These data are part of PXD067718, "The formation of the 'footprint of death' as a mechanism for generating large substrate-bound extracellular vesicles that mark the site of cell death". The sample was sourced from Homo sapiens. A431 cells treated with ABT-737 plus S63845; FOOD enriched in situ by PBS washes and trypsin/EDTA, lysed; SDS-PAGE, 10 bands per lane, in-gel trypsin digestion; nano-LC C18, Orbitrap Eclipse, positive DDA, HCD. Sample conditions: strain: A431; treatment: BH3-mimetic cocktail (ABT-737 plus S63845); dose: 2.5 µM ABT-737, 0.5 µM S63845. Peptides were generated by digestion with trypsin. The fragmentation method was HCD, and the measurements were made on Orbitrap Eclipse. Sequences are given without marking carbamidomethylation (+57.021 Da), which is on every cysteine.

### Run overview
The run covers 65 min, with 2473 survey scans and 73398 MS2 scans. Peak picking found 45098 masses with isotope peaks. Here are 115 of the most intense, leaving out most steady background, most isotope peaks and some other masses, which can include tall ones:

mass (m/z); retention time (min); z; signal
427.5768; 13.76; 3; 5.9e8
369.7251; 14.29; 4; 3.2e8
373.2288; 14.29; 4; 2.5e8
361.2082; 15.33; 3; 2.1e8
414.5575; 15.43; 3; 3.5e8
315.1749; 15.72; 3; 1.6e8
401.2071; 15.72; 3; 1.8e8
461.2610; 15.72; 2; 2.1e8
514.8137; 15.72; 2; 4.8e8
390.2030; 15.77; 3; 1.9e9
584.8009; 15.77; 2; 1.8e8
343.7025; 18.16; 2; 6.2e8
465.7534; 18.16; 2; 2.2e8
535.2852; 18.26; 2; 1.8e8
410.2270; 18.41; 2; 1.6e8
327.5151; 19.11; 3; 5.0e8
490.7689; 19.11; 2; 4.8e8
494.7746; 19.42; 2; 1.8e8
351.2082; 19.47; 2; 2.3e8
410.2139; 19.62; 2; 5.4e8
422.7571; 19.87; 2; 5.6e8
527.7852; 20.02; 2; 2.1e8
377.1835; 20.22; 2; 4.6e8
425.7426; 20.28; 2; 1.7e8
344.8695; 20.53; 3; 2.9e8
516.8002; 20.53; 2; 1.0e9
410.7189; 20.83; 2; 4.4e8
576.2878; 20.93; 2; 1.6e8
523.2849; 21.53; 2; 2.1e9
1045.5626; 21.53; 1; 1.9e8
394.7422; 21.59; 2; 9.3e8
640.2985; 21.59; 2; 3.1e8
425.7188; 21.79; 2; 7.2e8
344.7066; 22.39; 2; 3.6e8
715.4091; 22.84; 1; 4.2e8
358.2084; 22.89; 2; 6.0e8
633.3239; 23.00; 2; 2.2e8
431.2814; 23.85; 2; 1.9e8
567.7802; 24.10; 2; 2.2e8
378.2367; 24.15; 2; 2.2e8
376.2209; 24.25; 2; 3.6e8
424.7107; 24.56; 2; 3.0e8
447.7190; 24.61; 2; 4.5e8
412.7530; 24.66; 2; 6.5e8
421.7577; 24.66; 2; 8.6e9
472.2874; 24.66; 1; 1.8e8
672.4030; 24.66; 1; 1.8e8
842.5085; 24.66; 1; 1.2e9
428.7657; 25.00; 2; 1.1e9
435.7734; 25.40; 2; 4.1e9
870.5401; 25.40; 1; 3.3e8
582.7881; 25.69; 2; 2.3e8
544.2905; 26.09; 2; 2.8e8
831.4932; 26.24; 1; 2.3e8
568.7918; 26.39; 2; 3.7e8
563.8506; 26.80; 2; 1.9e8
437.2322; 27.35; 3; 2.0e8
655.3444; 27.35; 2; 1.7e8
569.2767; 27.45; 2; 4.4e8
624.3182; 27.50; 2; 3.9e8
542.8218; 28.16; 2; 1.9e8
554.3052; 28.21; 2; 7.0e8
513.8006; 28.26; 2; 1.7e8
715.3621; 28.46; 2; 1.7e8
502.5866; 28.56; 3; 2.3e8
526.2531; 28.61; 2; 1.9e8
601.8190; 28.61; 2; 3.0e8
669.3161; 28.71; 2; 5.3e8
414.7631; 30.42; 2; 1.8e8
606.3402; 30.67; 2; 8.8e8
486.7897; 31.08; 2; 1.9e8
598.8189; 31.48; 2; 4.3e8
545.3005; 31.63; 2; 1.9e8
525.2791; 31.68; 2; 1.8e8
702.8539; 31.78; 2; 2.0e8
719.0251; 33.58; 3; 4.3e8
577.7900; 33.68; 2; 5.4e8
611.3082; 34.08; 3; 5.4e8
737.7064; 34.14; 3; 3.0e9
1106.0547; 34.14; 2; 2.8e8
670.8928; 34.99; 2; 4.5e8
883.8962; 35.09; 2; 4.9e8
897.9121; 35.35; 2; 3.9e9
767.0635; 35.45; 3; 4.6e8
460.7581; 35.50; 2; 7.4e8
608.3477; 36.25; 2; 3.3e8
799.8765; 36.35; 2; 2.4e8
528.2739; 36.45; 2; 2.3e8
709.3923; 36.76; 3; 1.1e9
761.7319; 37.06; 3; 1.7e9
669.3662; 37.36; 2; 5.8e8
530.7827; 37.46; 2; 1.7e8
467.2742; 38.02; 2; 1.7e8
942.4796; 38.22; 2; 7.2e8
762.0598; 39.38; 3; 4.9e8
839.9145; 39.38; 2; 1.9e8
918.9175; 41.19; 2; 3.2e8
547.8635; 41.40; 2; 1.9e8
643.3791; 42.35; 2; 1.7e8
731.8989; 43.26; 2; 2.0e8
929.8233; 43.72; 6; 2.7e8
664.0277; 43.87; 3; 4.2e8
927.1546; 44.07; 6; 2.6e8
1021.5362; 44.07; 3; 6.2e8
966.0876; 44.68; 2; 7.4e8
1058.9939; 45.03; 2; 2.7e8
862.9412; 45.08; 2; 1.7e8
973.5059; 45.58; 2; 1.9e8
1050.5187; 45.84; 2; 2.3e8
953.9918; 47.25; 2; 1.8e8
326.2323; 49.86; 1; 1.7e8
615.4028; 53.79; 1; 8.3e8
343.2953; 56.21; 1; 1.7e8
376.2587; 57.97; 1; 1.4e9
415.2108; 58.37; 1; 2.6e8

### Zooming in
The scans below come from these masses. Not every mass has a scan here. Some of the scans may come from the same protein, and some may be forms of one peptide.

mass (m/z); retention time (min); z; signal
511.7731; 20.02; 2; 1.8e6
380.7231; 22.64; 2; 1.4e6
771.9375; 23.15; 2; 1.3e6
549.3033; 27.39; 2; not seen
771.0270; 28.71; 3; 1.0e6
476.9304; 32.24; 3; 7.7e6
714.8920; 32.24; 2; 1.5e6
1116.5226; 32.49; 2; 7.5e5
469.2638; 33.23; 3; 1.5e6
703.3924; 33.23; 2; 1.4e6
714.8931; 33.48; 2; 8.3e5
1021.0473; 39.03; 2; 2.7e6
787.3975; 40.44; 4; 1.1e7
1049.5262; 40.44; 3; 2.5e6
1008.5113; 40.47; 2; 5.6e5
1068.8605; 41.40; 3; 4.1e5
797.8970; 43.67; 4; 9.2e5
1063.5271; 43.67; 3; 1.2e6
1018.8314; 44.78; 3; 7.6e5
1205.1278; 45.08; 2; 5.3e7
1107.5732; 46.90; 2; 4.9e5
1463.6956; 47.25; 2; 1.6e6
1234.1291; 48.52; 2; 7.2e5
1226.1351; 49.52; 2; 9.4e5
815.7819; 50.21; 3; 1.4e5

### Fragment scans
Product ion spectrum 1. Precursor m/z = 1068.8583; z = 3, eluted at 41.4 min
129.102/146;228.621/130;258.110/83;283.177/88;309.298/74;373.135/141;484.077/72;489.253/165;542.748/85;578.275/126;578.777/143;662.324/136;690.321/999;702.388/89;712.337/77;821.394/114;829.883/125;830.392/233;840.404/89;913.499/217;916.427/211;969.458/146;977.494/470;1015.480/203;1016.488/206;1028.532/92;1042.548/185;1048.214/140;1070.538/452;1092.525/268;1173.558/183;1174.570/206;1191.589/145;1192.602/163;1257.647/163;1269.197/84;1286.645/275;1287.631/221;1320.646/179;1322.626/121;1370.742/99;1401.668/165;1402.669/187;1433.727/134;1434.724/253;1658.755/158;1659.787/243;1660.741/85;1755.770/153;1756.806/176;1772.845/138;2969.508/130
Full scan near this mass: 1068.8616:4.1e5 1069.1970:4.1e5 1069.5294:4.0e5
Likeliest peptide: none found

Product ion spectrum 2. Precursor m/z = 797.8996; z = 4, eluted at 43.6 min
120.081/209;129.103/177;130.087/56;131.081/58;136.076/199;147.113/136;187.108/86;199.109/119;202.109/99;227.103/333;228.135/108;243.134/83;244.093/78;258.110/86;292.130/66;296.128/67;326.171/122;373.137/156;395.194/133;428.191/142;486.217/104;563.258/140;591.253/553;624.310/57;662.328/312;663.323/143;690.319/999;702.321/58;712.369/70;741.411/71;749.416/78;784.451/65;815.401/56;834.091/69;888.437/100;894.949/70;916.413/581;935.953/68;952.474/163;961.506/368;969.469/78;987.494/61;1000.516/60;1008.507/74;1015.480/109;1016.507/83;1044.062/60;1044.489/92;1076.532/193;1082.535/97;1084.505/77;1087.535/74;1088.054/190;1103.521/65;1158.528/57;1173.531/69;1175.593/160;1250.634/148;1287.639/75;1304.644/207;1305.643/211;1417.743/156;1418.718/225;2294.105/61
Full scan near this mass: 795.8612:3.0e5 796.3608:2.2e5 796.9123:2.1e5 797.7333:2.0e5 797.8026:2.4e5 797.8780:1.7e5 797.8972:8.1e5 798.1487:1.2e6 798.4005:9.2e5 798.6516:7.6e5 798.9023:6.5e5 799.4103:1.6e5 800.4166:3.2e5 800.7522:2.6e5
Likeliest peptide: (+42.01)-RDNYVPEVSALDQEIIEVDPDTKEMLK (0.80) / another sequence or form (0.20)
Peak labels:
- 129.103: y1-H2O
- 130.087: y1-NH3
- 136.076: imm(Y)
- 147.113: y1
- 187.108: int(VS)
- 199.109: int(PE-CO)
- 227.103: int(PE)
- 243.134: int(EI)
- 244.093: int(DQ)
- 258.110: int(QE)
- 296.128: b4^2
- 326.171: int(VPE)
- 373.137: int(DQE)
- 428.191: b3
- 486.217: int(LDQE)
- 563.258: a4
- 591.253: b4
- 662.328: a5
- 690.319: b5
- 749.416: y6
- 916.413: b7
- 961.506: y8
- 1008.507: y17^2
- 1015.480: b8
- 1076.532: y9
- 1084.505: b9-H2O
- 1087.535: y19^2
- 1173.531: b10
- 1175.593: y10
- 1287.639: y11-NH3
- 1304.644: y11
- 1305.643: y11+i
- 1417.743: y12

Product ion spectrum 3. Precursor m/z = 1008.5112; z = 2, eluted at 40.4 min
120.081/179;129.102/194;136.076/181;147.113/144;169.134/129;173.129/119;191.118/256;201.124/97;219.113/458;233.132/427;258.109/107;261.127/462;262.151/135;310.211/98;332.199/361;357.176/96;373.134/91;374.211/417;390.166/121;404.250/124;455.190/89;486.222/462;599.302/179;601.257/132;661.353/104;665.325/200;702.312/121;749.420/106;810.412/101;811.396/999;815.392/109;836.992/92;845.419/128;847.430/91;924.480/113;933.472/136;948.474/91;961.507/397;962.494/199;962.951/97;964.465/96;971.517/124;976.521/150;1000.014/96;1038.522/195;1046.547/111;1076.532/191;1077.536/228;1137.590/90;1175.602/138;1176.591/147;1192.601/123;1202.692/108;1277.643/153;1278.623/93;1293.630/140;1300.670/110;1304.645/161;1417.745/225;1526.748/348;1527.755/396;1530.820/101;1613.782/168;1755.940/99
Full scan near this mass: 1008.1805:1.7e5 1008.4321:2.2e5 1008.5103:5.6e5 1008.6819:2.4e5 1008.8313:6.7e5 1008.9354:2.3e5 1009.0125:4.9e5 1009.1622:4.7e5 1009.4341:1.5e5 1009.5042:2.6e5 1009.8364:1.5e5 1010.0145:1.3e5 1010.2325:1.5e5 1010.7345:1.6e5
Likeliest peptide: LDQEIIEVDPDTKEMLK (0.99)
Peak labels:
- 129.102: y1-H2O
- 147.113: y1
- 201.124: a2
- 357.176: b3
- 373.134: int(DQE)
- 374.211: y3-NH3
- 486.222: b4
- 599.302: b5
- 702.312: int(PDTKEM)
- 749.420: y6
- 847.430: y7-NH3
- 961.507: y8
- 1000.014: prec-NH3^2
- 1076.532: y9
- 1077.536: y9+i
- 1175.602: y10
- 1304.645: y11
- 1530.820: y13

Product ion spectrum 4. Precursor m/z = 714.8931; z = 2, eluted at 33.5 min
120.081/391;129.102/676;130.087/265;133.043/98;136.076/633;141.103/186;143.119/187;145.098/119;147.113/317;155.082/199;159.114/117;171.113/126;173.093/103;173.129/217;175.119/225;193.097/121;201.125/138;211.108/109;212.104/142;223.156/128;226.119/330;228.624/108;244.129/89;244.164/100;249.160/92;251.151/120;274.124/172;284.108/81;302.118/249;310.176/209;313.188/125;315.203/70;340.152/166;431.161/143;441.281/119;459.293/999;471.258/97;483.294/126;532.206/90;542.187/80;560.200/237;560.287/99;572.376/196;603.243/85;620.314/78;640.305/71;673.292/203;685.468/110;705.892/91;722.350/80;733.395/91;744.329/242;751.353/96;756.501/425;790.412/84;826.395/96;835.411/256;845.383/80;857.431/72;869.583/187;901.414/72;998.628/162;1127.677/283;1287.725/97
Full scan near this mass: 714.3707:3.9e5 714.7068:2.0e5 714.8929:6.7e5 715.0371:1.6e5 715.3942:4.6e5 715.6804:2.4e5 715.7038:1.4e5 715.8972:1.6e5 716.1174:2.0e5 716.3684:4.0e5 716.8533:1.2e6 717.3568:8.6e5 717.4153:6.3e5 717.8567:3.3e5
Likeliest peptide: (+42.01)-VCEEIAIIPSKK (0.90)
Peak labels:
- 129.102: y1-H2O
- 130.087: y1-NH3
- 133.043: imm(C(cam))
- 147.113: y1
- 274.124: a2
- 284.108: b2-H2O
- 302.118: b2
- 313.188: int(PSK)
- 431.161: b3
- 441.281: y4-H2O
- 459.293: y4
- 532.206: a4
- 542.187: b4-H2O
- 560.200: b4
- 572.376: y5
- 673.292: b5
- 685.468: y6
- 705.892: prec-H2O^2
- 744.329: b6
- 756.501: y7
- 869.583: y8
- 998.628: y9
- 1127.677: y10

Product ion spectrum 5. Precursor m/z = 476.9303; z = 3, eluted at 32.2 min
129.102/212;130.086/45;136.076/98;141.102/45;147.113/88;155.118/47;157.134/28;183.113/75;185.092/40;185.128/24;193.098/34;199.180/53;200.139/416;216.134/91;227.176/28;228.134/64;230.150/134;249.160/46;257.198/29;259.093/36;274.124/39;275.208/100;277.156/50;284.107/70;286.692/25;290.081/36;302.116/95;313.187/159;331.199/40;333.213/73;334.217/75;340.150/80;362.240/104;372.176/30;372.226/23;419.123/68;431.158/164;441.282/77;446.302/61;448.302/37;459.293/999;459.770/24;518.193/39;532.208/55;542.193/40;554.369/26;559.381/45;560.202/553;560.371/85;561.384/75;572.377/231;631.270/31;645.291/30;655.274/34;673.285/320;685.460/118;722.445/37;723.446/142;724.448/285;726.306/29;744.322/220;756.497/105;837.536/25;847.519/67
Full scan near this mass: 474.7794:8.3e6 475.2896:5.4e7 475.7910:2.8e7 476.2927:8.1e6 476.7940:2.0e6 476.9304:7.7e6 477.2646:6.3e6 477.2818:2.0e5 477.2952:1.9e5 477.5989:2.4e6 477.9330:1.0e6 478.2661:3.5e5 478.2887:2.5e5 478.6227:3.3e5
The same neutral mass as scan 4, in a different charge state. The peaks in common include scan 4's b4, b5, b6, y1, y4, y5, y6 and y7.
Likeliest peptide: (+42.01)-VCEEIAIIPSKK (0.90)
Peak labels:
- 129.102: y1-H2O
- 130.086: y1-NH3
- 147.113: y1
- 157.134: int(IA-CO)
- 185.092: int(PS)
- 185.128: int(IA)
- 199.180: int(II-CO)
- 216.134: int(SK)
- 227.176: int(II)
- 230.150: y4^2
- 257.198: y2-H2O
- 259.093: int(EE)
- 274.124: a2
- 275.208: y2
- 284.107: b2-H2O
- 286.692: y5^2
- 290.081: int(CE)
- 302.116: b2
- 313.187: int(PSK)
- 362.240: y3
- 372.176: int(EEI)
- 419.123: int(CEE)
- 431.158: b3
- 441.282: y4-H2O
- 459.293: y4
- 532.208: a4
- 542.193: b4-H2O
- 554.369: y5-H2O
- 560.202: b4
- 572.377: y5
- 645.291: a5
- 655.274: b5-H2O
- 673.285: b5
- 685.460: y6
- 726.306: b6-H2O
- 744.322: b6
- 756.497: y7

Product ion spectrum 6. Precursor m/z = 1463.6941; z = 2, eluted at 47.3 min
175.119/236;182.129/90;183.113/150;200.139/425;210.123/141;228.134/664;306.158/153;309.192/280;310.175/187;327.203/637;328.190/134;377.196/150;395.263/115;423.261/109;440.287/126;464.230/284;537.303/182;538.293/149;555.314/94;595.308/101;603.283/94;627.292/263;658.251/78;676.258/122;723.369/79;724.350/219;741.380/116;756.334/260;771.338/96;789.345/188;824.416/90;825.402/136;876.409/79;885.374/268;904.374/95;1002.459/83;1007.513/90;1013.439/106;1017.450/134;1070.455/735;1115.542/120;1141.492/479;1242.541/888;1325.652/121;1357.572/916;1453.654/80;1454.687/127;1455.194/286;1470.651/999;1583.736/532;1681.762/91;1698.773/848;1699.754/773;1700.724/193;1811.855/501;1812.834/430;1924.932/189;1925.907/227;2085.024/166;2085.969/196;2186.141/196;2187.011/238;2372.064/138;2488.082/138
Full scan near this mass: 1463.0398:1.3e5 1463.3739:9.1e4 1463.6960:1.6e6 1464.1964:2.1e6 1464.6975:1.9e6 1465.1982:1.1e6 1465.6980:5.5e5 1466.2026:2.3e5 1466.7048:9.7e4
Likeliest peptide: QVVIDGETCLLDILDTAGQEEYSAMR (0.99)
Peak labels:
- 175.119: y1
- 200.139: a2
- 210.123: b2-H2O
- 228.134: b2
- 306.158: y2
- 309.192: b3-H2O
- 310.175: b3-NH3
- 327.203: b3
- 328.190: int(VID)
- 377.196: y3
- 423.261: b4-NH3
- 440.287: b4
- 464.230: y4
- 537.303: b5-H2O
- 538.293: b5-NH3
- 555.314: b5
- 595.308: b6-NH3
- 627.292: y5
- 723.369: b7-H2O
- 724.350: b7-NH3
- 741.380: b7
- 756.334: y6
- 824.416: b8-H2O
- 825.402: b8-NH3
- 885.374: y7
- 1002.459: b9
- 1013.439: y8
- 1070.455: y9
- 1115.542: b10
- 1141.492: y10
- 1242.541: y11
- 1325.652: b12-H2O
- 1357.572: y12
- 1454.687: prec-H2O^2
- 1455.194: prec-NH3^2
- 1470.651: y13
- 1583.736: y14
- 1698.773: y15
- 1811.855: y16
- 1924.932: y17
- 2372.064: y21

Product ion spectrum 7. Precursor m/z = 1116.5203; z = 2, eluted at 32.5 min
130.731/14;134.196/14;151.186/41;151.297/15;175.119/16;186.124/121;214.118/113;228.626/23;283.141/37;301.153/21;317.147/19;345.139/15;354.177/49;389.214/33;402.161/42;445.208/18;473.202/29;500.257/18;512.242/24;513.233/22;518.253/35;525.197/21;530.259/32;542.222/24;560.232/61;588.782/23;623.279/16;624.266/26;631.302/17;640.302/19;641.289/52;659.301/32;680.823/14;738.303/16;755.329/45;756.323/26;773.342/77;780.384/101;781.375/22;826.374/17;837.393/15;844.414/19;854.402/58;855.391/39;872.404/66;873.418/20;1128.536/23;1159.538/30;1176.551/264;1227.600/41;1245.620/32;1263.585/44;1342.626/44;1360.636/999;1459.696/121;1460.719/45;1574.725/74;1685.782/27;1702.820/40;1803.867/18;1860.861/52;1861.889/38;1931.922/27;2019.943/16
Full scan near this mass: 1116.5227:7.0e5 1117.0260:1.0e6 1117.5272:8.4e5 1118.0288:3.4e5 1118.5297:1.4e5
Likeliest peptide: NVSAGTQDVPSPPSDYVERVD (0.99)
Peak labels:
- 186.124: a2
- 214.118: b2
- 283.141: b3-H2O
- 301.153: b3
- 317.147: int(SAGT)
- 345.139: int(TQD)
- 354.177: b4-H2O
- 389.214: y3
- 402.161: int(GTQD)
- 512.242: b6-H2O
- 513.233: b6-NH3
- 518.253: y4
- 530.259: b6
- 560.232: int(PPSDY)
- 588.782: y10^2
- 623.279: y11-H2O^2
- 640.302: b7-H2O
- 641.289: b7-NH3
- 659.301: int(PPSDYV)
- 680.823: y12^2
- 755.329: b8-H2O
- 756.323: b8-NH3
- 773.342: b8
- 780.384: y6
- 844.414: a9
- 854.402: b9-H2O
- 855.391: b9-NH3
- 872.404: b9
- 1159.538: y10-NH3
- 1176.551: y10
- 1263.585: y11
- 1342.626: y12-H2O
- 1360.636: y12
- 1459.696: y13
- 1574.725: y14
- 1685.782: y15-NH3
- 1702.820: y15
- 1803.867: y16
- 1860.861: y17
- 1931.922: y18

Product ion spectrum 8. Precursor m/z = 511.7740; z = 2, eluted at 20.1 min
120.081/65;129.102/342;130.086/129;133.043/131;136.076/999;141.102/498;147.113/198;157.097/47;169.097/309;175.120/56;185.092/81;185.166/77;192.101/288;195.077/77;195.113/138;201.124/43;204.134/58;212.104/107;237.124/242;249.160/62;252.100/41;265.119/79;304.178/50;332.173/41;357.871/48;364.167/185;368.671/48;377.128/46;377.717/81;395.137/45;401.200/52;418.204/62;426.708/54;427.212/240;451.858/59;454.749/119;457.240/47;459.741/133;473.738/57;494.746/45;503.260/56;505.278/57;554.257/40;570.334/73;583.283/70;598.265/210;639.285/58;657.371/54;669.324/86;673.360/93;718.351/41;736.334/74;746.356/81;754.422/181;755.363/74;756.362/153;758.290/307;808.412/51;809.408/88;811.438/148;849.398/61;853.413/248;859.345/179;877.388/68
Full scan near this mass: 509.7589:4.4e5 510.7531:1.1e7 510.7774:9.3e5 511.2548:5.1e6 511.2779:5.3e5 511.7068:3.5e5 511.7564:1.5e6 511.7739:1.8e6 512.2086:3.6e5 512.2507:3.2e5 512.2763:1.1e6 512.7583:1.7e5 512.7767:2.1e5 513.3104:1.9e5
Likeliest peptide: NPGPSGPQLR (0.90)
Peak labels:
- 175.120: y1
- 195.077: b2-NH3
- 212.104: b2
- 252.100: b3-NH3
- 377.717: y7^2
- 454.749: y9^2
- 503.260: prec-NH3^2
- 570.334: y5
- 657.371: y6
- 754.422: y7
- 811.438: y8

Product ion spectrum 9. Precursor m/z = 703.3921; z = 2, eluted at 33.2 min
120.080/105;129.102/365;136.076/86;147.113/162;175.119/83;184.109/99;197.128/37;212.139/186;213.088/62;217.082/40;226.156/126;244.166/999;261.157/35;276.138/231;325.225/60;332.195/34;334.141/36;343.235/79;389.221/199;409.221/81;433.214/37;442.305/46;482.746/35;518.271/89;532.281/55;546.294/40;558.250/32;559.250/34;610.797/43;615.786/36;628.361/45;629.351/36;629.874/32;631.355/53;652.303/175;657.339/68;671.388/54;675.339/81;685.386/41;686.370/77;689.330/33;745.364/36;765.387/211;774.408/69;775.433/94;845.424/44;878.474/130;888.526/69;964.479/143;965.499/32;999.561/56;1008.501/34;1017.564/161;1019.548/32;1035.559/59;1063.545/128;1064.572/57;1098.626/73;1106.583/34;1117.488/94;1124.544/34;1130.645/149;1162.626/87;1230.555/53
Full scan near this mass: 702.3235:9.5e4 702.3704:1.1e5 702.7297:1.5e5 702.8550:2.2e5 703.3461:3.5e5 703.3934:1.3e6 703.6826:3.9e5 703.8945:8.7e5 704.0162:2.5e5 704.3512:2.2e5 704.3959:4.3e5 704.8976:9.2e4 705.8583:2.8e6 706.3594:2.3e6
Likeliest peptide: M(+15.99)KIELFADVVPK (0.99)
Peak labels:
- 120.080: imm(F)
- 129.102: y1-H2O
- 147.113: y1
- 197.128: int(VP)
- 212.139: b2-CH4SO
- 226.156: y2-H2O
- 244.166: y2
- 276.138: b2
- 325.225: y3-H2O
- 332.195: int(LFA)
- 334.141: int(FAD)
- 343.235: y3
- 389.221: b3
- 442.305: y4
- 482.746: b8^2
- 518.271: b4
- 532.281: b9^2
- 628.361: y6
- 629.874: y11^2
- 631.355: b5
- 775.433: y7
- 888.526: y8
- 964.479: b8
- 999.561: y9-H2O
- 1017.564: y9
- 1035.559: a9
- 1063.545: b9
- 1098.626: b10-CH4SO
- 1130.645: y10
- 1162.626: b10

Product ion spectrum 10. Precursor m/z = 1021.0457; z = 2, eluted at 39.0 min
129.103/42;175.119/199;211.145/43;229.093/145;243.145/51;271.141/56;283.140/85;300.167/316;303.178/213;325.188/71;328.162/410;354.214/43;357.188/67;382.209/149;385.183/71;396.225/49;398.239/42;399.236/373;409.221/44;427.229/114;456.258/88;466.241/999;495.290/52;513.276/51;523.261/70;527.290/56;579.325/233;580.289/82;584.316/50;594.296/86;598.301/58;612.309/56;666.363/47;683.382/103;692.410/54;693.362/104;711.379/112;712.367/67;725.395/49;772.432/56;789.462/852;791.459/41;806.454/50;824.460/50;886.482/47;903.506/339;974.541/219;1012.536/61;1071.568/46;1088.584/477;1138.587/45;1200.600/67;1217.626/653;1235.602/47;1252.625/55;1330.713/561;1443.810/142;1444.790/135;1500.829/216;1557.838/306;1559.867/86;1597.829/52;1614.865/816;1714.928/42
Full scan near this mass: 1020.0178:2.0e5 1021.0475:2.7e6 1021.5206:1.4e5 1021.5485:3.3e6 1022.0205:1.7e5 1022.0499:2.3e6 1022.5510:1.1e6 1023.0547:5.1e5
Likeliest peptide: VGGGGVGGGLLENANPLIYQR (0.99)
Peak labels:
- 129.103: a2
- 175.119: y1
- 211.145: int(PL)
- 229.093: int(GGGG)
- 243.145: a4
- 271.141: b4
- 283.140: int(ANP)
- 300.167: a5
- 303.178: y2
- 325.188: int(NPL)
- 328.162: b5
- 396.225: int(ANPL)
- 399.236: a6
- 409.221: b6-H2O
- 427.229: b6
- 466.241: y3
- 523.261: b8-H2O
- 579.325: y4
- 580.289: b9-H2O
- 598.301: b9
- 683.382: a10
- 692.410: y5
- 693.362: b10-H2O
- 711.379: b10
- 772.432: y6-NH3
- 789.462: y6
- 806.454: b11-H2O
- 824.460: b11
- 886.482: y7-NH3
- 903.506: y7
- 974.541: y8
- 1012.536: prec-NH3^2
- 1071.568: y9-NH3
- 1088.584: y9
- 1138.587: b14
- 1200.600: y10-NH3
- 1217.626: y10
- 1235.602: b15-NH3
- 1252.625: b15
- 1330.713: y11
- 1443.810: y12
- 1500.829: y13
- 1557.838: y14
- 1597.829: y15-NH3
- 1614.865: y15

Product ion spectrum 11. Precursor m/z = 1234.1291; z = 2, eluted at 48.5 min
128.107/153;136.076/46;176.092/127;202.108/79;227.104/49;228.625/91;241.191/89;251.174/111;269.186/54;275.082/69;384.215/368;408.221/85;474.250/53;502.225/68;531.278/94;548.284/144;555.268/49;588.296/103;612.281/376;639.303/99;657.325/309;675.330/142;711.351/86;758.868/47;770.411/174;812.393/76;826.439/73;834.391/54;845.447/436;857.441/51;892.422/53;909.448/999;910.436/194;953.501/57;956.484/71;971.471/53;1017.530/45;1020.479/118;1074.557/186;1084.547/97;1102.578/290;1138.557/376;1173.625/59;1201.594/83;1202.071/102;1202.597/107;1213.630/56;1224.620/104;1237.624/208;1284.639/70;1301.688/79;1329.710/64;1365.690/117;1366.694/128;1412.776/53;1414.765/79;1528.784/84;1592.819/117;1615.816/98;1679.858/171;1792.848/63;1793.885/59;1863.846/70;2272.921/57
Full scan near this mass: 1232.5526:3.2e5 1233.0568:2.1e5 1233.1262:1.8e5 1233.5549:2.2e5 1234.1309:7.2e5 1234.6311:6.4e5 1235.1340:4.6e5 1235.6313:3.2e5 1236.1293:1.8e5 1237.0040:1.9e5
Likeliest peptide: (+42.01)-LLDFGSLSNLQVTQPTVGM(+15.99)NFK (0.90)
Peak labels:
- 128.107: a1
- 241.191: a2
- 251.174: b2-H2O
- 269.186: b2
- 384.215: b3
- 408.221: y3
- 531.278: b4
- 548.284: y5-CH4SO
- 555.268: y4
- 588.296: b5
- 612.281: y5
- 657.325: b6-H2O
- 675.330: b6
- 711.351: y6
- 770.411: b7-H2O
- 812.393: y7
- 845.447: y8-CH4SO
- 857.441: b8-H2O
- 892.422: y8-NH3
- 909.448: y8
- 971.471: b9-H2O
- 1020.479: y9-NH3
- 1074.557: y10-CH4SO
- 1084.547: b10-H2O
- 1102.578: b10
- 1138.557: y10
- 1173.625: y11-CH4SO
- 1213.630: b11-NH3
- 1237.624: y11
- 1301.688: y12-CH4SO
- 1329.710: b12
- 1365.690: y12
- 1366.694: y12+i
- 1414.765: y13-CH4SO
- 1592.819: y14
- 1679.858: y15

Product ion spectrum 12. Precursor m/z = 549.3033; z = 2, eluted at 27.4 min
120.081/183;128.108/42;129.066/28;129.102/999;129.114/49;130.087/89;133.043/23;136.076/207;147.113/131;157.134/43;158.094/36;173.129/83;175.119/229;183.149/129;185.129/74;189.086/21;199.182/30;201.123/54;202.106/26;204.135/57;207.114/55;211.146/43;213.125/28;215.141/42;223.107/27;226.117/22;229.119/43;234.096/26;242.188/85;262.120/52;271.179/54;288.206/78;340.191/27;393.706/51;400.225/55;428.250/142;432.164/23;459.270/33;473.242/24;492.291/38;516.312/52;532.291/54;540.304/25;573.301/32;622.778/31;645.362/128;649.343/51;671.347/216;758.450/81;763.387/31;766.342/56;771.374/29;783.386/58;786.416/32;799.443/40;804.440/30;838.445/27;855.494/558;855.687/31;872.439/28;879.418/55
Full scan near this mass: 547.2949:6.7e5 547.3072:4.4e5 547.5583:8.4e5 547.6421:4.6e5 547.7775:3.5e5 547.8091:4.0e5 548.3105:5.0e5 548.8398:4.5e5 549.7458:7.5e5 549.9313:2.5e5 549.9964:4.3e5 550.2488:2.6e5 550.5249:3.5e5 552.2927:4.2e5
Likeliest peptide: unidentified

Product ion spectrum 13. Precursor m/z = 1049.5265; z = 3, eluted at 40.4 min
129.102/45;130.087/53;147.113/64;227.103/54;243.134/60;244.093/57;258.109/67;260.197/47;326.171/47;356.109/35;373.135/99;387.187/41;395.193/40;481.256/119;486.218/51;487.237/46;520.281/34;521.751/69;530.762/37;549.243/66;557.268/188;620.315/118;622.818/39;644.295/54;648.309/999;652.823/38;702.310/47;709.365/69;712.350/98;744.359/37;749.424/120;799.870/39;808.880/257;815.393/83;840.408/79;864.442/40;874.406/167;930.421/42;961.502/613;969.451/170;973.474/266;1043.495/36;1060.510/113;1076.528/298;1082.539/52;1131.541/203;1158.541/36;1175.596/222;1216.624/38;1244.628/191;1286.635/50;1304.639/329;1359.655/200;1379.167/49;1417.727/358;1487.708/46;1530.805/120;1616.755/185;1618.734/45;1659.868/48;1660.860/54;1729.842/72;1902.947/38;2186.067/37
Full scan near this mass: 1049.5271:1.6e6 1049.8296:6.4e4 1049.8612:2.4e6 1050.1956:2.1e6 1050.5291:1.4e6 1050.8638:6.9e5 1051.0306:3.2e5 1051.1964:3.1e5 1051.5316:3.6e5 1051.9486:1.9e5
Against scan 3, the neutral mass is about 1130.55 Da heavier. The peaks in common include scan 3's y1, y6, y8, y9, y10, y11 and y13. Moved by the same mass: scan 3's b3 to 1487.708 (b13 here), b4 to 1616.755 (b14 here), b5 to 1729.842 (b15 here).
Likeliest peptide: RDNYVPEVSALDQEIIEVDPDTKEMLK (0.99)
Peak labels:
- 129.102: y1-H2O
- 130.087: y1-NH3
- 147.113: y1
- 227.103: int(PE)
- 243.134: int(EI)
- 244.093: int(DQ)
- 258.109: int(QE)
- 260.197: y2
- 326.171: int(VPE)
- 373.135: int(DQE)
- 387.187: int(EVSA)
- 481.256: y8^2
- 486.218: int(LDQE)
- 487.237: b8^2
- 520.281: y4
- 521.751: b9-H2O^2
- 530.762: b9^2
- 549.243: b4
- 557.268: b10-H2O^2
- 620.315: a5
- 622.818: b11^2
- 648.309: b5
- 652.823: y11^2
- 702.310: int(PDTKEM)
- 709.365: y12^2
- 744.359: b13^2
- 749.424: y6
- 799.870: b14-H2O^2
- 808.880: b14^2
- 864.442: y7
- 874.406: b7
- 961.502: y8
- 973.474: b8
- 1060.510: b9
- 1076.528: y9
- 1131.541: b10
- 1175.596: y10
- 1244.628: b11
- 1286.635: y11-H2O
- 1304.639: y11
- 1359.655: b12
- 1417.727: y12
- 1487.708: b13
- 1530.805: y13
- 1616.755: b14
- 1659.868: y14
- 1660.860: y14+i
- 1729.842: b15
- 1902.947: y16
- 2186.067: b19

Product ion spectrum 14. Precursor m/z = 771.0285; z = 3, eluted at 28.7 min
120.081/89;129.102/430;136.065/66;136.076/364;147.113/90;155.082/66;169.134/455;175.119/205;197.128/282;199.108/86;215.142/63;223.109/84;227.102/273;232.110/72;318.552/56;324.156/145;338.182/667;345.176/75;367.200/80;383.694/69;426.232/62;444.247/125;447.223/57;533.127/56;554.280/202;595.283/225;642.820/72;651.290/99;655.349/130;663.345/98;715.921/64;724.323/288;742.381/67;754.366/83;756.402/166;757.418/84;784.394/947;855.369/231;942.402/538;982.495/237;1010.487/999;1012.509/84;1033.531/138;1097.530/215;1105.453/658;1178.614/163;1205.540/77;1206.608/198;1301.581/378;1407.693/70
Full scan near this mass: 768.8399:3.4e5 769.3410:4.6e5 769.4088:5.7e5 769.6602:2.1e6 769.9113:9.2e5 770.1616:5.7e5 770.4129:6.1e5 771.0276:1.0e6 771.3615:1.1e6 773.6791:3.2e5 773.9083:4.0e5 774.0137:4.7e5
Likeliest peptide: RGPVSGTEPEPVYSMEAADYR (0.99)
Peak labels:
- 136.076: imm(Y)
- 155.082: int(GP)
- 169.134: int(PV-CO)
- 175.119: y1
- 197.128: int(PV)
- 199.108: int(EP-CO)
- 227.102: int(EP)
- 324.156: int(PEP)
- 338.182: y2
- 345.176: int(VSGT)
- 383.694: b8-H2O^2
- 447.223: int(PVYS)
- 554.280: b11^2
- 595.283: y5
- 651.290: y11^2
- 655.349: b7
- 724.323: y6
- 756.402: a8
- 784.394: b8
- 855.369: y7
- 942.402: y8
- 982.495: a10
- 1010.487: b10
- 1105.453: y9
- 1178.614: a12
- 1206.608: b12
- 1301.581: y11

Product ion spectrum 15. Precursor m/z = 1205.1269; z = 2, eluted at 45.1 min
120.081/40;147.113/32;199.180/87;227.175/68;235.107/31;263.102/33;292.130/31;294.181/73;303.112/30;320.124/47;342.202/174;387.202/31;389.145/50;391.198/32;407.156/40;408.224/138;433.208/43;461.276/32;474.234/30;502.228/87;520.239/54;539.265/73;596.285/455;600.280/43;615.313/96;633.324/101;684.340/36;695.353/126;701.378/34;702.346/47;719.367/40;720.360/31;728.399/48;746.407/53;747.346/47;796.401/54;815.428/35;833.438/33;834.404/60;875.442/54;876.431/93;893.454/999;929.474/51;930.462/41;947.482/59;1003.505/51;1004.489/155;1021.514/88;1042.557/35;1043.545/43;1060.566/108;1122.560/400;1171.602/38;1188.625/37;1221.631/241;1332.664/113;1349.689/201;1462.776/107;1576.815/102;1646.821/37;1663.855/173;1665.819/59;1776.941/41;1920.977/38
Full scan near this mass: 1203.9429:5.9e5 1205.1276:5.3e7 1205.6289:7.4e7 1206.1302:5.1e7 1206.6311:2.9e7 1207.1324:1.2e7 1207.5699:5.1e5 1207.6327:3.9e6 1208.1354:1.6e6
Likeliest peptide: LLDFGSLSNLQVTQPTVGMNFK (0.99)
Peak labels:
- 120.081: imm(F)
- 147.113: y1
- 199.180: a2
- 227.175: b2
- 235.107: int(DF-CO)
- 263.102: int(DF)
- 292.130: int(FGS)
- 294.181: y2
- 303.112: int(GMN)
- 320.124: int(DFG)
- 342.202: b3
- 391.198: y3-NH3
- 407.156: int(DFGS)
- 408.224: y3
- 433.208: int(LDFG)
- 539.265: y4
- 596.285: y5
- 600.280: int(PTVGMN)
- 615.313: b6-H2O
- 633.324: b6
- 695.353: y6
- 728.399: b7-H2O
- 746.407: b7
- 796.401: y7
- 815.428: b8-H2O
- 833.438: b8
- 875.442: y8-H2O
- 876.431: y8-NH3
- 893.454: y8
- 929.474: b9-H2O
- 930.462: b9-NH3
- 947.482: b9
- 1003.505: y9-H2O
- 1004.489: y9-NH3
- 1021.514: y9
- 1042.557: b10-H2O
- 1043.545: b10-NH3
- 1060.566: b10
- 1122.560: y10
- 1171.602: b11-NH3
- 1188.625: b11
- 1221.631: y11
- 1332.664: y12-NH3
- 1349.689: y12
- 1462.776: y13
- 1576.815: y14
- 1646.821: y15-NH3
- 1663.855: y15
- 1776.941: y16
- 1920.977: y18

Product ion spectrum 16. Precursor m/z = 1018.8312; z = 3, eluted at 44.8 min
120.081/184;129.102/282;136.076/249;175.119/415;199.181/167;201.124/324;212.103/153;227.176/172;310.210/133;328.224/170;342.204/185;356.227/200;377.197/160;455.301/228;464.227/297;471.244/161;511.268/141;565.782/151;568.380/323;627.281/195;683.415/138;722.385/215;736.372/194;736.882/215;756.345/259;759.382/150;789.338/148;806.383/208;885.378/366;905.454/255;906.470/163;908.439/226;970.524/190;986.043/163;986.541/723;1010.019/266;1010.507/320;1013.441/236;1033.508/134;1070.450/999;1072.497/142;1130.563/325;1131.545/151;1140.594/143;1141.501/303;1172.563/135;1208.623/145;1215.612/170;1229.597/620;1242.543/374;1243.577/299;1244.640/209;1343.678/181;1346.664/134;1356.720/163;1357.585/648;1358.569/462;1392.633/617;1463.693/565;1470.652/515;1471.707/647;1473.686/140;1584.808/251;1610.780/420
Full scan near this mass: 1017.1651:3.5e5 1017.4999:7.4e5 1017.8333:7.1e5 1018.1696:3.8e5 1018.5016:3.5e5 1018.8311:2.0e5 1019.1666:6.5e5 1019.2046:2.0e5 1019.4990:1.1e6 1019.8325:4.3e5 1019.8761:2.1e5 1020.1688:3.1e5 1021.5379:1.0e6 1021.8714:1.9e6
Against scan 6, this peptide measures about 128.10 Da heavier. The peaks in common include that scan's y6, y7, y8, y9, y10, y11, y12 and y13. Moved by the same mass: scan 6's b2 to 356.227 (b3 here), b3 to 455.301 (b4 here), b4 to 568.380 (b5 here), b5 to 683.415 (b6 here), b9 to 1130.563 (b10 here).
Likeliest peptide: KQVVIDGETCLLDILDTAGQEEYSAMR (0.99)
Peak labels:
- 120.081: b2-H2O^2
- 136.076: imm(Y)
- 175.119: y1
- 199.181: int(LL-CO)
- 227.176: int(LL)
- 342.204: b6^2
- 356.227: b3
- 377.197: y3
- 455.301: b4
- 464.227: y4
- 565.782: b10^2
- 568.380: b5
- 627.281: y5
- 683.415: b6
- 736.372: b13^2
- 756.345: y6
- 885.378: y7
- 970.524: b9
- 1013.441: y8
- 1070.450: y9
- 1130.563: b10
- 1141.501: y10
- 1242.543: y11
- 1356.720: b12
- 1357.585: y12
- 1463.693: y26^2
- 1470.652: y13
- 1584.808: b14

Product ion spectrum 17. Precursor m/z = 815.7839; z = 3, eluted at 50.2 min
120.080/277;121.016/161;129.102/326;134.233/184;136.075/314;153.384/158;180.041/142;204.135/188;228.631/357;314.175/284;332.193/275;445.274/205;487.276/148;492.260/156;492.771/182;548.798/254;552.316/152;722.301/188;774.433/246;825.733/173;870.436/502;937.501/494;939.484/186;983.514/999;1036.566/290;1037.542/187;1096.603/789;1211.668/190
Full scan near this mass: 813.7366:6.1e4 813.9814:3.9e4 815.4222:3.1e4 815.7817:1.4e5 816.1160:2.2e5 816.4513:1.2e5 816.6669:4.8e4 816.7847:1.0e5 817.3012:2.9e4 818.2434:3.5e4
Likeliest peptide: NLRELEDLIIEAVYTDIIQGK (0.90)
Peak labels:
- 129.102: y1-H2O
- 136.075: imm(Y)
- 204.135: y2
- 332.193: y3
- 445.274: y4
- 492.260: b8^2
- 548.798: b9^2
- 774.433: y7
- 870.436: b7
- 937.501: y8
- 983.514: b8
- 1036.566: y9
- 1096.603: b9

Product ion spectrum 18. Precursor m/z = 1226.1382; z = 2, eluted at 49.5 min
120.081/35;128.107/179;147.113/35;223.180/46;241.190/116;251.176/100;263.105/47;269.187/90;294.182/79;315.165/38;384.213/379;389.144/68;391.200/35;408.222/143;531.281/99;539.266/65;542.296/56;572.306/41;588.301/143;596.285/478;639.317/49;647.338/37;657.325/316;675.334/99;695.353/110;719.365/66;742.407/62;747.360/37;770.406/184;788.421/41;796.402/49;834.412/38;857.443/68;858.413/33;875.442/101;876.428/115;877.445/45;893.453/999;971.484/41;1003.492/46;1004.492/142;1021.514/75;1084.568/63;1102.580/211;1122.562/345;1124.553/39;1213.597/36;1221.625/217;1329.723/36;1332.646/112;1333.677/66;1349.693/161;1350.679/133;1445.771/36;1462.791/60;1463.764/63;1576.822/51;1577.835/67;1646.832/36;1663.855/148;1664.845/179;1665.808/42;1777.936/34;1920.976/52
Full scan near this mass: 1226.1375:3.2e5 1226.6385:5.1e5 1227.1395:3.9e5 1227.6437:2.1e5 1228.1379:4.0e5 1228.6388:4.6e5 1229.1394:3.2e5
Relative to scan 11, the neutral mass is about 15.98 Da lighter. Recurring here: scan 11's b2, b3, b4, b5, b6, b10, b12 and y3. Shifted by that mass: that scan's y5 to 596.285, y6 to 695.353, y7 to 796.402, y8 to 893.453, y10 to 1122.562.
Likeliest peptide: (+42.01)-LLDFGSLSNLQVTQPTVGMNFK (0.90)
Peak labels:
- 120.081: imm(F)
- 128.107: a1
- 147.113: y1
- 241.190: a2
- 251.176: b2-H2O
- 263.105: int(DF)
- 269.187: b2
- 294.182: y2
- 315.165: int(LSN)
- 384.213: b3
- 391.200: y3-NH3
- 408.222: y3
- 531.281: b4
- 539.266: y4
- 588.301: b5
- 596.285: y5
- 647.338: a6
- 657.325: b6-H2O
- 675.334: b6
- 695.353: y6
- 770.406: b7-H2O
- 788.421: b7
- 796.402: y7
- 857.443: b8-H2O
- 875.442: b8
- 876.428: y8-NH3
- 893.453: y8
- 971.484: b9-H2O
- 1003.492: y9-H2O
- 1004.492: y9-NH3
- 1021.514: y9
- 1084.568: b10-H2O
- 1102.580: b10
- 1122.562: y10
- 1213.597: b11-NH3
- 1221.625: y11
- 1329.723: b12
- 1332.646: y12-NH3
- 1349.693: y12
- 1462.791: y13
- 1576.822: y14
- 1577.835: y14+i
- 1646.832: y15-NH3
- 1663.855: y15
- 1664.845: y15+i
- 1920.976: y18

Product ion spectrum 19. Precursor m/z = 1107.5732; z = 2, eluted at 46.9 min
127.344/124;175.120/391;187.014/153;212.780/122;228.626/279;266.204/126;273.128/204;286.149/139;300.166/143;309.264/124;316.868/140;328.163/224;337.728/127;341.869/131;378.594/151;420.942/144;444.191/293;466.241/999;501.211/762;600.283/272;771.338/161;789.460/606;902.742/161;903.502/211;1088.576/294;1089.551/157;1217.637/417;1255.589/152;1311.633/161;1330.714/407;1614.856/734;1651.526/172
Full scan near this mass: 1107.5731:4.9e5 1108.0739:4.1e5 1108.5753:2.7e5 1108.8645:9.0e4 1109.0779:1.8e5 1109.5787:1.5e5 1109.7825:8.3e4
Relative to scan 10, the neutral mass is about 173.05 Da heavier. Recurring here: that scan's y1, y3, y6, y7, y9, y10, y11 and y15. Shifted by that mass: scan 10's b4 to 444.191 (b5 here), b5 to 501.211 (b6 here), b6 to 600.283 (b7 here), b9 to 771.338 (b10 here), b14 to 1311.633 (b15 here).
Likeliest peptide: (+42.01)-MVGGGGVGGGLLENANPLIYQR (0.99)
Peak labels:
- 175.120: y1
- 273.128: b2
- 286.149: y2-NH3
- 444.191: b5
- 466.241: y3
- 501.211: b6
- 600.283: b7
- 771.338: b10
- 789.460: y6
- 903.502: y7
- 1088.576: y9
- 1217.637: y10
- 1311.633: b15
- 1330.714: y11
- 1614.856: y15

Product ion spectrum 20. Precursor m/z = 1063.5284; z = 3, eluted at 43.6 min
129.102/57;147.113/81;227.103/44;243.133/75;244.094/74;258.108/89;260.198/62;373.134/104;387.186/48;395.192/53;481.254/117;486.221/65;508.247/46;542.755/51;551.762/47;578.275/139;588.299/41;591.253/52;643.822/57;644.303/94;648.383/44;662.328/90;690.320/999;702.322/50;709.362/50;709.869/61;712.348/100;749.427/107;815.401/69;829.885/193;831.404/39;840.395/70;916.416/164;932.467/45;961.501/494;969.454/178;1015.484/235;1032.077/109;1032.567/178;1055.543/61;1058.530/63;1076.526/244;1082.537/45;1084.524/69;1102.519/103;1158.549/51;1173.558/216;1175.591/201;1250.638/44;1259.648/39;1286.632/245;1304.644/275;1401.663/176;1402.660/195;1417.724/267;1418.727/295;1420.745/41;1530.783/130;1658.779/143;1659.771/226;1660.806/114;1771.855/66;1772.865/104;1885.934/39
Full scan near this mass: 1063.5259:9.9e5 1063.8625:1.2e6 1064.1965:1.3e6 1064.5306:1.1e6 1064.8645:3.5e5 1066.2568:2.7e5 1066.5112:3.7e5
Relative to scan 13, the neutral mass is about 42.01 Da heavier. Shared peaks include that scan's y6, y8, y8^2, y9, y10, y11, y12 and y12^2. Shifted by that mass, divided by the ion's charge: scan 13's b4 to 591.253, b5 to 690.320, b7 to 916.416, b8 to 1015.484, b8^2 to 508.247.
Likeliest peptide: (+42.01)-RDNYVPEVSALDQEIIEVDPDTKEMLK (0.50) / another sequence or form (0.50)
Peak labels:
- 129.102: y1-H2O
- 147.113: y1
- 227.103: int(PE)
- 243.133: int(EI)
- 244.094: int(DQ)
- 258.108: int(QE)
- 260.198: y2
- 373.134: int(DQE)
- 387.186: int(EVSA)
- 481.254: y8^2
- 486.221: int(LDQE)
- 508.247: b8^2
- 542.755: b9-H2O^2
- 551.762: b9^2
- 578.275: b10-H2O^2
- 588.299: y10^2
- 591.253: b4
- 643.822: b11^2
- 644.303: y11-NH3^2
- 648.383: y5
- 662.328: a5
- 690.320: b5
- 709.362: y12^2
- 709.869: y12^2+i
- 749.427: y6
- 829.885: b14^2
- 916.416: b7
- 961.501: y8
- 1015.484: b8
- 1058.530: y9-H2O
- 1076.526: y9
- 1102.519: b9
- 1173.558: b10
- 1175.591: y10
- 1286.632: b11
- 1304.644: y11
- 1401.663: b12
- 1402.660: b12+i
- 1417.724: y12
- 1418.727: y12+i
- 1658.779: b14
- 1659.771: b14+i
- 1771.855: b15
- 1772.865: b15+i
- 1885.934: y16-NH3

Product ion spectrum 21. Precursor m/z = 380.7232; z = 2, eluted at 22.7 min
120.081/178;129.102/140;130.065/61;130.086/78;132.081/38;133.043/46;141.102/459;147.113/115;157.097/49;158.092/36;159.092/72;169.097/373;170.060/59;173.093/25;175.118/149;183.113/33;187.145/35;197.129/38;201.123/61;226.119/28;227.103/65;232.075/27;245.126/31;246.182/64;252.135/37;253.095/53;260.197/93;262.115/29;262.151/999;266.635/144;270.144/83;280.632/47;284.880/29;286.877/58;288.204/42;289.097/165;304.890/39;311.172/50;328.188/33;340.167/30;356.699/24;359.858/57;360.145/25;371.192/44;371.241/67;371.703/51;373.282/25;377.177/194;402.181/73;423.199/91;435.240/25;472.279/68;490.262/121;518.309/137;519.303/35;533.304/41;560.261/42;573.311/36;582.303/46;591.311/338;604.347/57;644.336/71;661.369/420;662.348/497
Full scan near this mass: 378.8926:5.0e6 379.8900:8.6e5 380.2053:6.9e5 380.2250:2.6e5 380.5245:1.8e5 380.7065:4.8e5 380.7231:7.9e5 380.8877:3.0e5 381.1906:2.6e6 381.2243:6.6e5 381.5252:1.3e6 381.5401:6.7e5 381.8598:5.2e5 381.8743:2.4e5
Likeliest peptide: VGACILK (0.99)
Peak labels:
- 129.102: a2
- 130.086: y1-NH3
- 133.043: imm(C(cam))
- 147.113: y1
- 157.097: b2
- 260.197: y2
- 373.282: y3
- 533.304: y4
- 604.347: y5
- 644.336: y6-NH3
- 661.369: y6
Probably co-isolated: HDLGHFM(+15.99)LR, 3+, precursor 381.19. Ions: y1 175.118, b2 253.095, y2 288.204, b4 423.199, y3 435.240, b5 560.261, y4 582.303

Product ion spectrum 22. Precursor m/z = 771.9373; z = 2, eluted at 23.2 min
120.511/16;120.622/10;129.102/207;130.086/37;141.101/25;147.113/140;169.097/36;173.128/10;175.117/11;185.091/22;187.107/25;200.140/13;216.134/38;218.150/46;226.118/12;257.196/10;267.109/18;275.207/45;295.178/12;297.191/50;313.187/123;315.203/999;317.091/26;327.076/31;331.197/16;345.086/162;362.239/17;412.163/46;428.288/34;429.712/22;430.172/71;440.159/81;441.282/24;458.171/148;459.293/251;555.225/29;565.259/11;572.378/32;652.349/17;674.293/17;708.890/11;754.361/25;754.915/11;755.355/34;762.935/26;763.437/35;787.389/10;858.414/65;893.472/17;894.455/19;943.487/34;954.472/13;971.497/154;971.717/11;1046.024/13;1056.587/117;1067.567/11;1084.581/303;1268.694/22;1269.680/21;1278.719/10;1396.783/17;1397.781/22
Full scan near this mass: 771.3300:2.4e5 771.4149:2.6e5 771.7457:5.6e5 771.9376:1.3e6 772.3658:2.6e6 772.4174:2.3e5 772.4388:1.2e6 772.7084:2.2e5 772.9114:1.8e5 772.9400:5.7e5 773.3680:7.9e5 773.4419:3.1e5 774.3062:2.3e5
Compared with scan 4, the neutral mass is about 114.09 Da heavier. Shared peaks include that scan's y1, y4 and y5. Moved by the same mass: scan 4's b4 to 674.293 (b5 here), b6 to 858.414 (b7 here).
Likeliest peptide: RVCEEIAIIPSKK (0.99)
Peak labels:
- 129.102: y1-H2O
- 130.086: y1-NH3
- 147.113: y1
- 257.196: y2-H2O
- 275.207: y2
- 295.178: int(PSK-H2O)
- 313.187: int(PSK)
- 362.239: y3
- 429.712: b7^2
- 441.282: y4-H2O
- 459.293: y4
- 572.378: y5
- 674.293: b5
- 762.935: prec-H2O^2
- 763.437: prec-H2O^2+i
- 858.414: b7
- 954.472: b8-NH3
- 971.497: b8
- 1056.587: a9
- 1084.581: b9
- 1269.680: y11-H2O

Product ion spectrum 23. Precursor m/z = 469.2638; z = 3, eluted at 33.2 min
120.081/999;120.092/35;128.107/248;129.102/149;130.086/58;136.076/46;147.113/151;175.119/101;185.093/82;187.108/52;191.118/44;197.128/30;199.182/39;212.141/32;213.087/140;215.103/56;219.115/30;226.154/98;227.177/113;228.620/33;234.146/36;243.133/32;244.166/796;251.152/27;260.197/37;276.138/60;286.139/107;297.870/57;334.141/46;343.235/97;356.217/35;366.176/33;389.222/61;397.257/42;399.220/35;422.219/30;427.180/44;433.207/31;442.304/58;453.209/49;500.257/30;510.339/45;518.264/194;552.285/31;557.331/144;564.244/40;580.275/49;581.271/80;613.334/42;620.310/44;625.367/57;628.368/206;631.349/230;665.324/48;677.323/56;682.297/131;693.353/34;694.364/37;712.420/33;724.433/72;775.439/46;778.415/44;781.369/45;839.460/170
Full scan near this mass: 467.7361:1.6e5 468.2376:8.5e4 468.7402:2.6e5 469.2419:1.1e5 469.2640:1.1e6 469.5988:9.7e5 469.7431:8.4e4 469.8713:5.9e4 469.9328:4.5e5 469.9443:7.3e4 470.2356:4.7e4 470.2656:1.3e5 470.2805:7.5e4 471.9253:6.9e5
The same neutral mass as scan 9, at another charge and at about the same time. Shared peaks include that scan's b4, b5, y1, y2, y3, y4, y6 and y7.
Likeliest peptide: M(+15.99)KIELFADVVPK (0.99)
Peak labels:
- 120.081: imm(F)
- 129.102: y1-H2O
- 130.086: y1-NH3
- 147.113: y1
- 187.108: int(DV-CO)
- 191.118: int(FA-CO)
- 197.128: int(VP)
- 212.141: b2-CH4SO
- 215.103: int(DV)
- 219.115: int(FA)
- 226.154: y2-H2O
- 243.133: int(IE)
- 244.166: y2
- 276.138: b2
- 286.139: int(ADV)
- 334.141: int(FAD)
- 343.235: y3
- 356.217: int(IEL)
- 389.222: b3
- 433.207: int(FADV)
- 442.304: y4
- 500.257: b4-H2O
- 518.264: b4
- 557.331: y5
- 613.334: b5-H2O
- 628.368: y6
- 631.349: b5
- 775.439: y7
- 778.415: b6

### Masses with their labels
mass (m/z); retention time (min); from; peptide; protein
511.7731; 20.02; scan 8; NPGPSGPQLR; STX12
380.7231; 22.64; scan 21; VGACILK; PRXL2B
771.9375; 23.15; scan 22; RVCEEIAIIPSKK; RPS17
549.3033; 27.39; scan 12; unlabelled; -
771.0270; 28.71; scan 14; RGPVSGTEPEPVYSMEAADYR; CTTN
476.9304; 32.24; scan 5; (+42.01)-VCEEIAIIPSKK; RPS17
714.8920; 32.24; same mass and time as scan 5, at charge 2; (+42.01)-VCEEIAIIPSKK; RPS17
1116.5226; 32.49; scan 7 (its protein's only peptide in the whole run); NVSAGTQDVPSPPSDYVERVD; OCLN (rests on one peptide)
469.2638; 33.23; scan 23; M(+15.99)KIELFADVVPK; PPIH
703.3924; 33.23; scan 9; M(+15.99)KIELFADVVPK; PPIH
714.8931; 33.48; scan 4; (+42.01)-VCEEIAIIPSKK; RPS17
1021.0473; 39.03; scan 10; VGGGGVGGGLLENANPLIYQR; CIAO2B
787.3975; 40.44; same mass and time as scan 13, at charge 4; RDNYVPEVSALDQEIIEVDPDTKEMLK; RPS17
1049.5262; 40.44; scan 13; RDNYVPEVSALDQEIIEVDPDTKEMLK; RPS17
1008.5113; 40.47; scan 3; LDQEIIEVDPDTKEMLK; RPS17
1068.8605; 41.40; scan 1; unlabelled; -
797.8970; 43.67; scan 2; (+42.01)-RDNYVPEVSALDQEIIEVDPDTKEMLK (uncertain); RPS17, if the peptide is right
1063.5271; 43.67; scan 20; (+42.01)-RDNYVPEVSALDQEIIEVDPDTKEMLK (uncertain); RPS17, if the peptide is right
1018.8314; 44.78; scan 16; KQVVIDGETCLLDILDTAGQEEYSAMR; HRAS (or a close relative)
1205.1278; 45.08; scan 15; LLDFGSLSNLQVTQPTVGMNFK; RPS17
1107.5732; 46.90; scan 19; (+42.01)-MVGGGGVGGGLLENANPLIYQR; CIAO2B
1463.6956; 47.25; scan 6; QVVIDGETCLLDILDTAGQEEYSAMR; HRAS (or a close relative)
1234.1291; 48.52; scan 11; (+42.01)-LLDFGSLSNLQVTQPTVGM(+15.99)NFK; RPS17
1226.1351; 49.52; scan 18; (+42.01)-LLDFGSLSNLQVTQPTVGMNFK; RPS17
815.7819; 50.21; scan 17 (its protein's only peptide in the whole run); NLRELEDLIIEAVYTDIIQGK; COPS7B (rests on one peptide)

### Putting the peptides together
- Scans 3, 4, 5, 11, 13, 15, 18 and 22: 5 peptides of Small ribosomal subunit protein eS17 (RPS17, P08708). These scans cover residues 33-45 and 81-129 of its 135 residues. Scans 2 and 20 may belong here too.
- Scans 6 and 16: 2 peptides of GTPase HRas (HRAS, P01112). These scans cover residues 42-68 of its 189 residues. Each could also come from a close relative.
- Scans 10 and 19: 2 peptides of Cytosolic iron-sulfur assembly component 2B (CIAO2B, Q9Y3D0). These scans cover residues 1-22 of its 163 residues.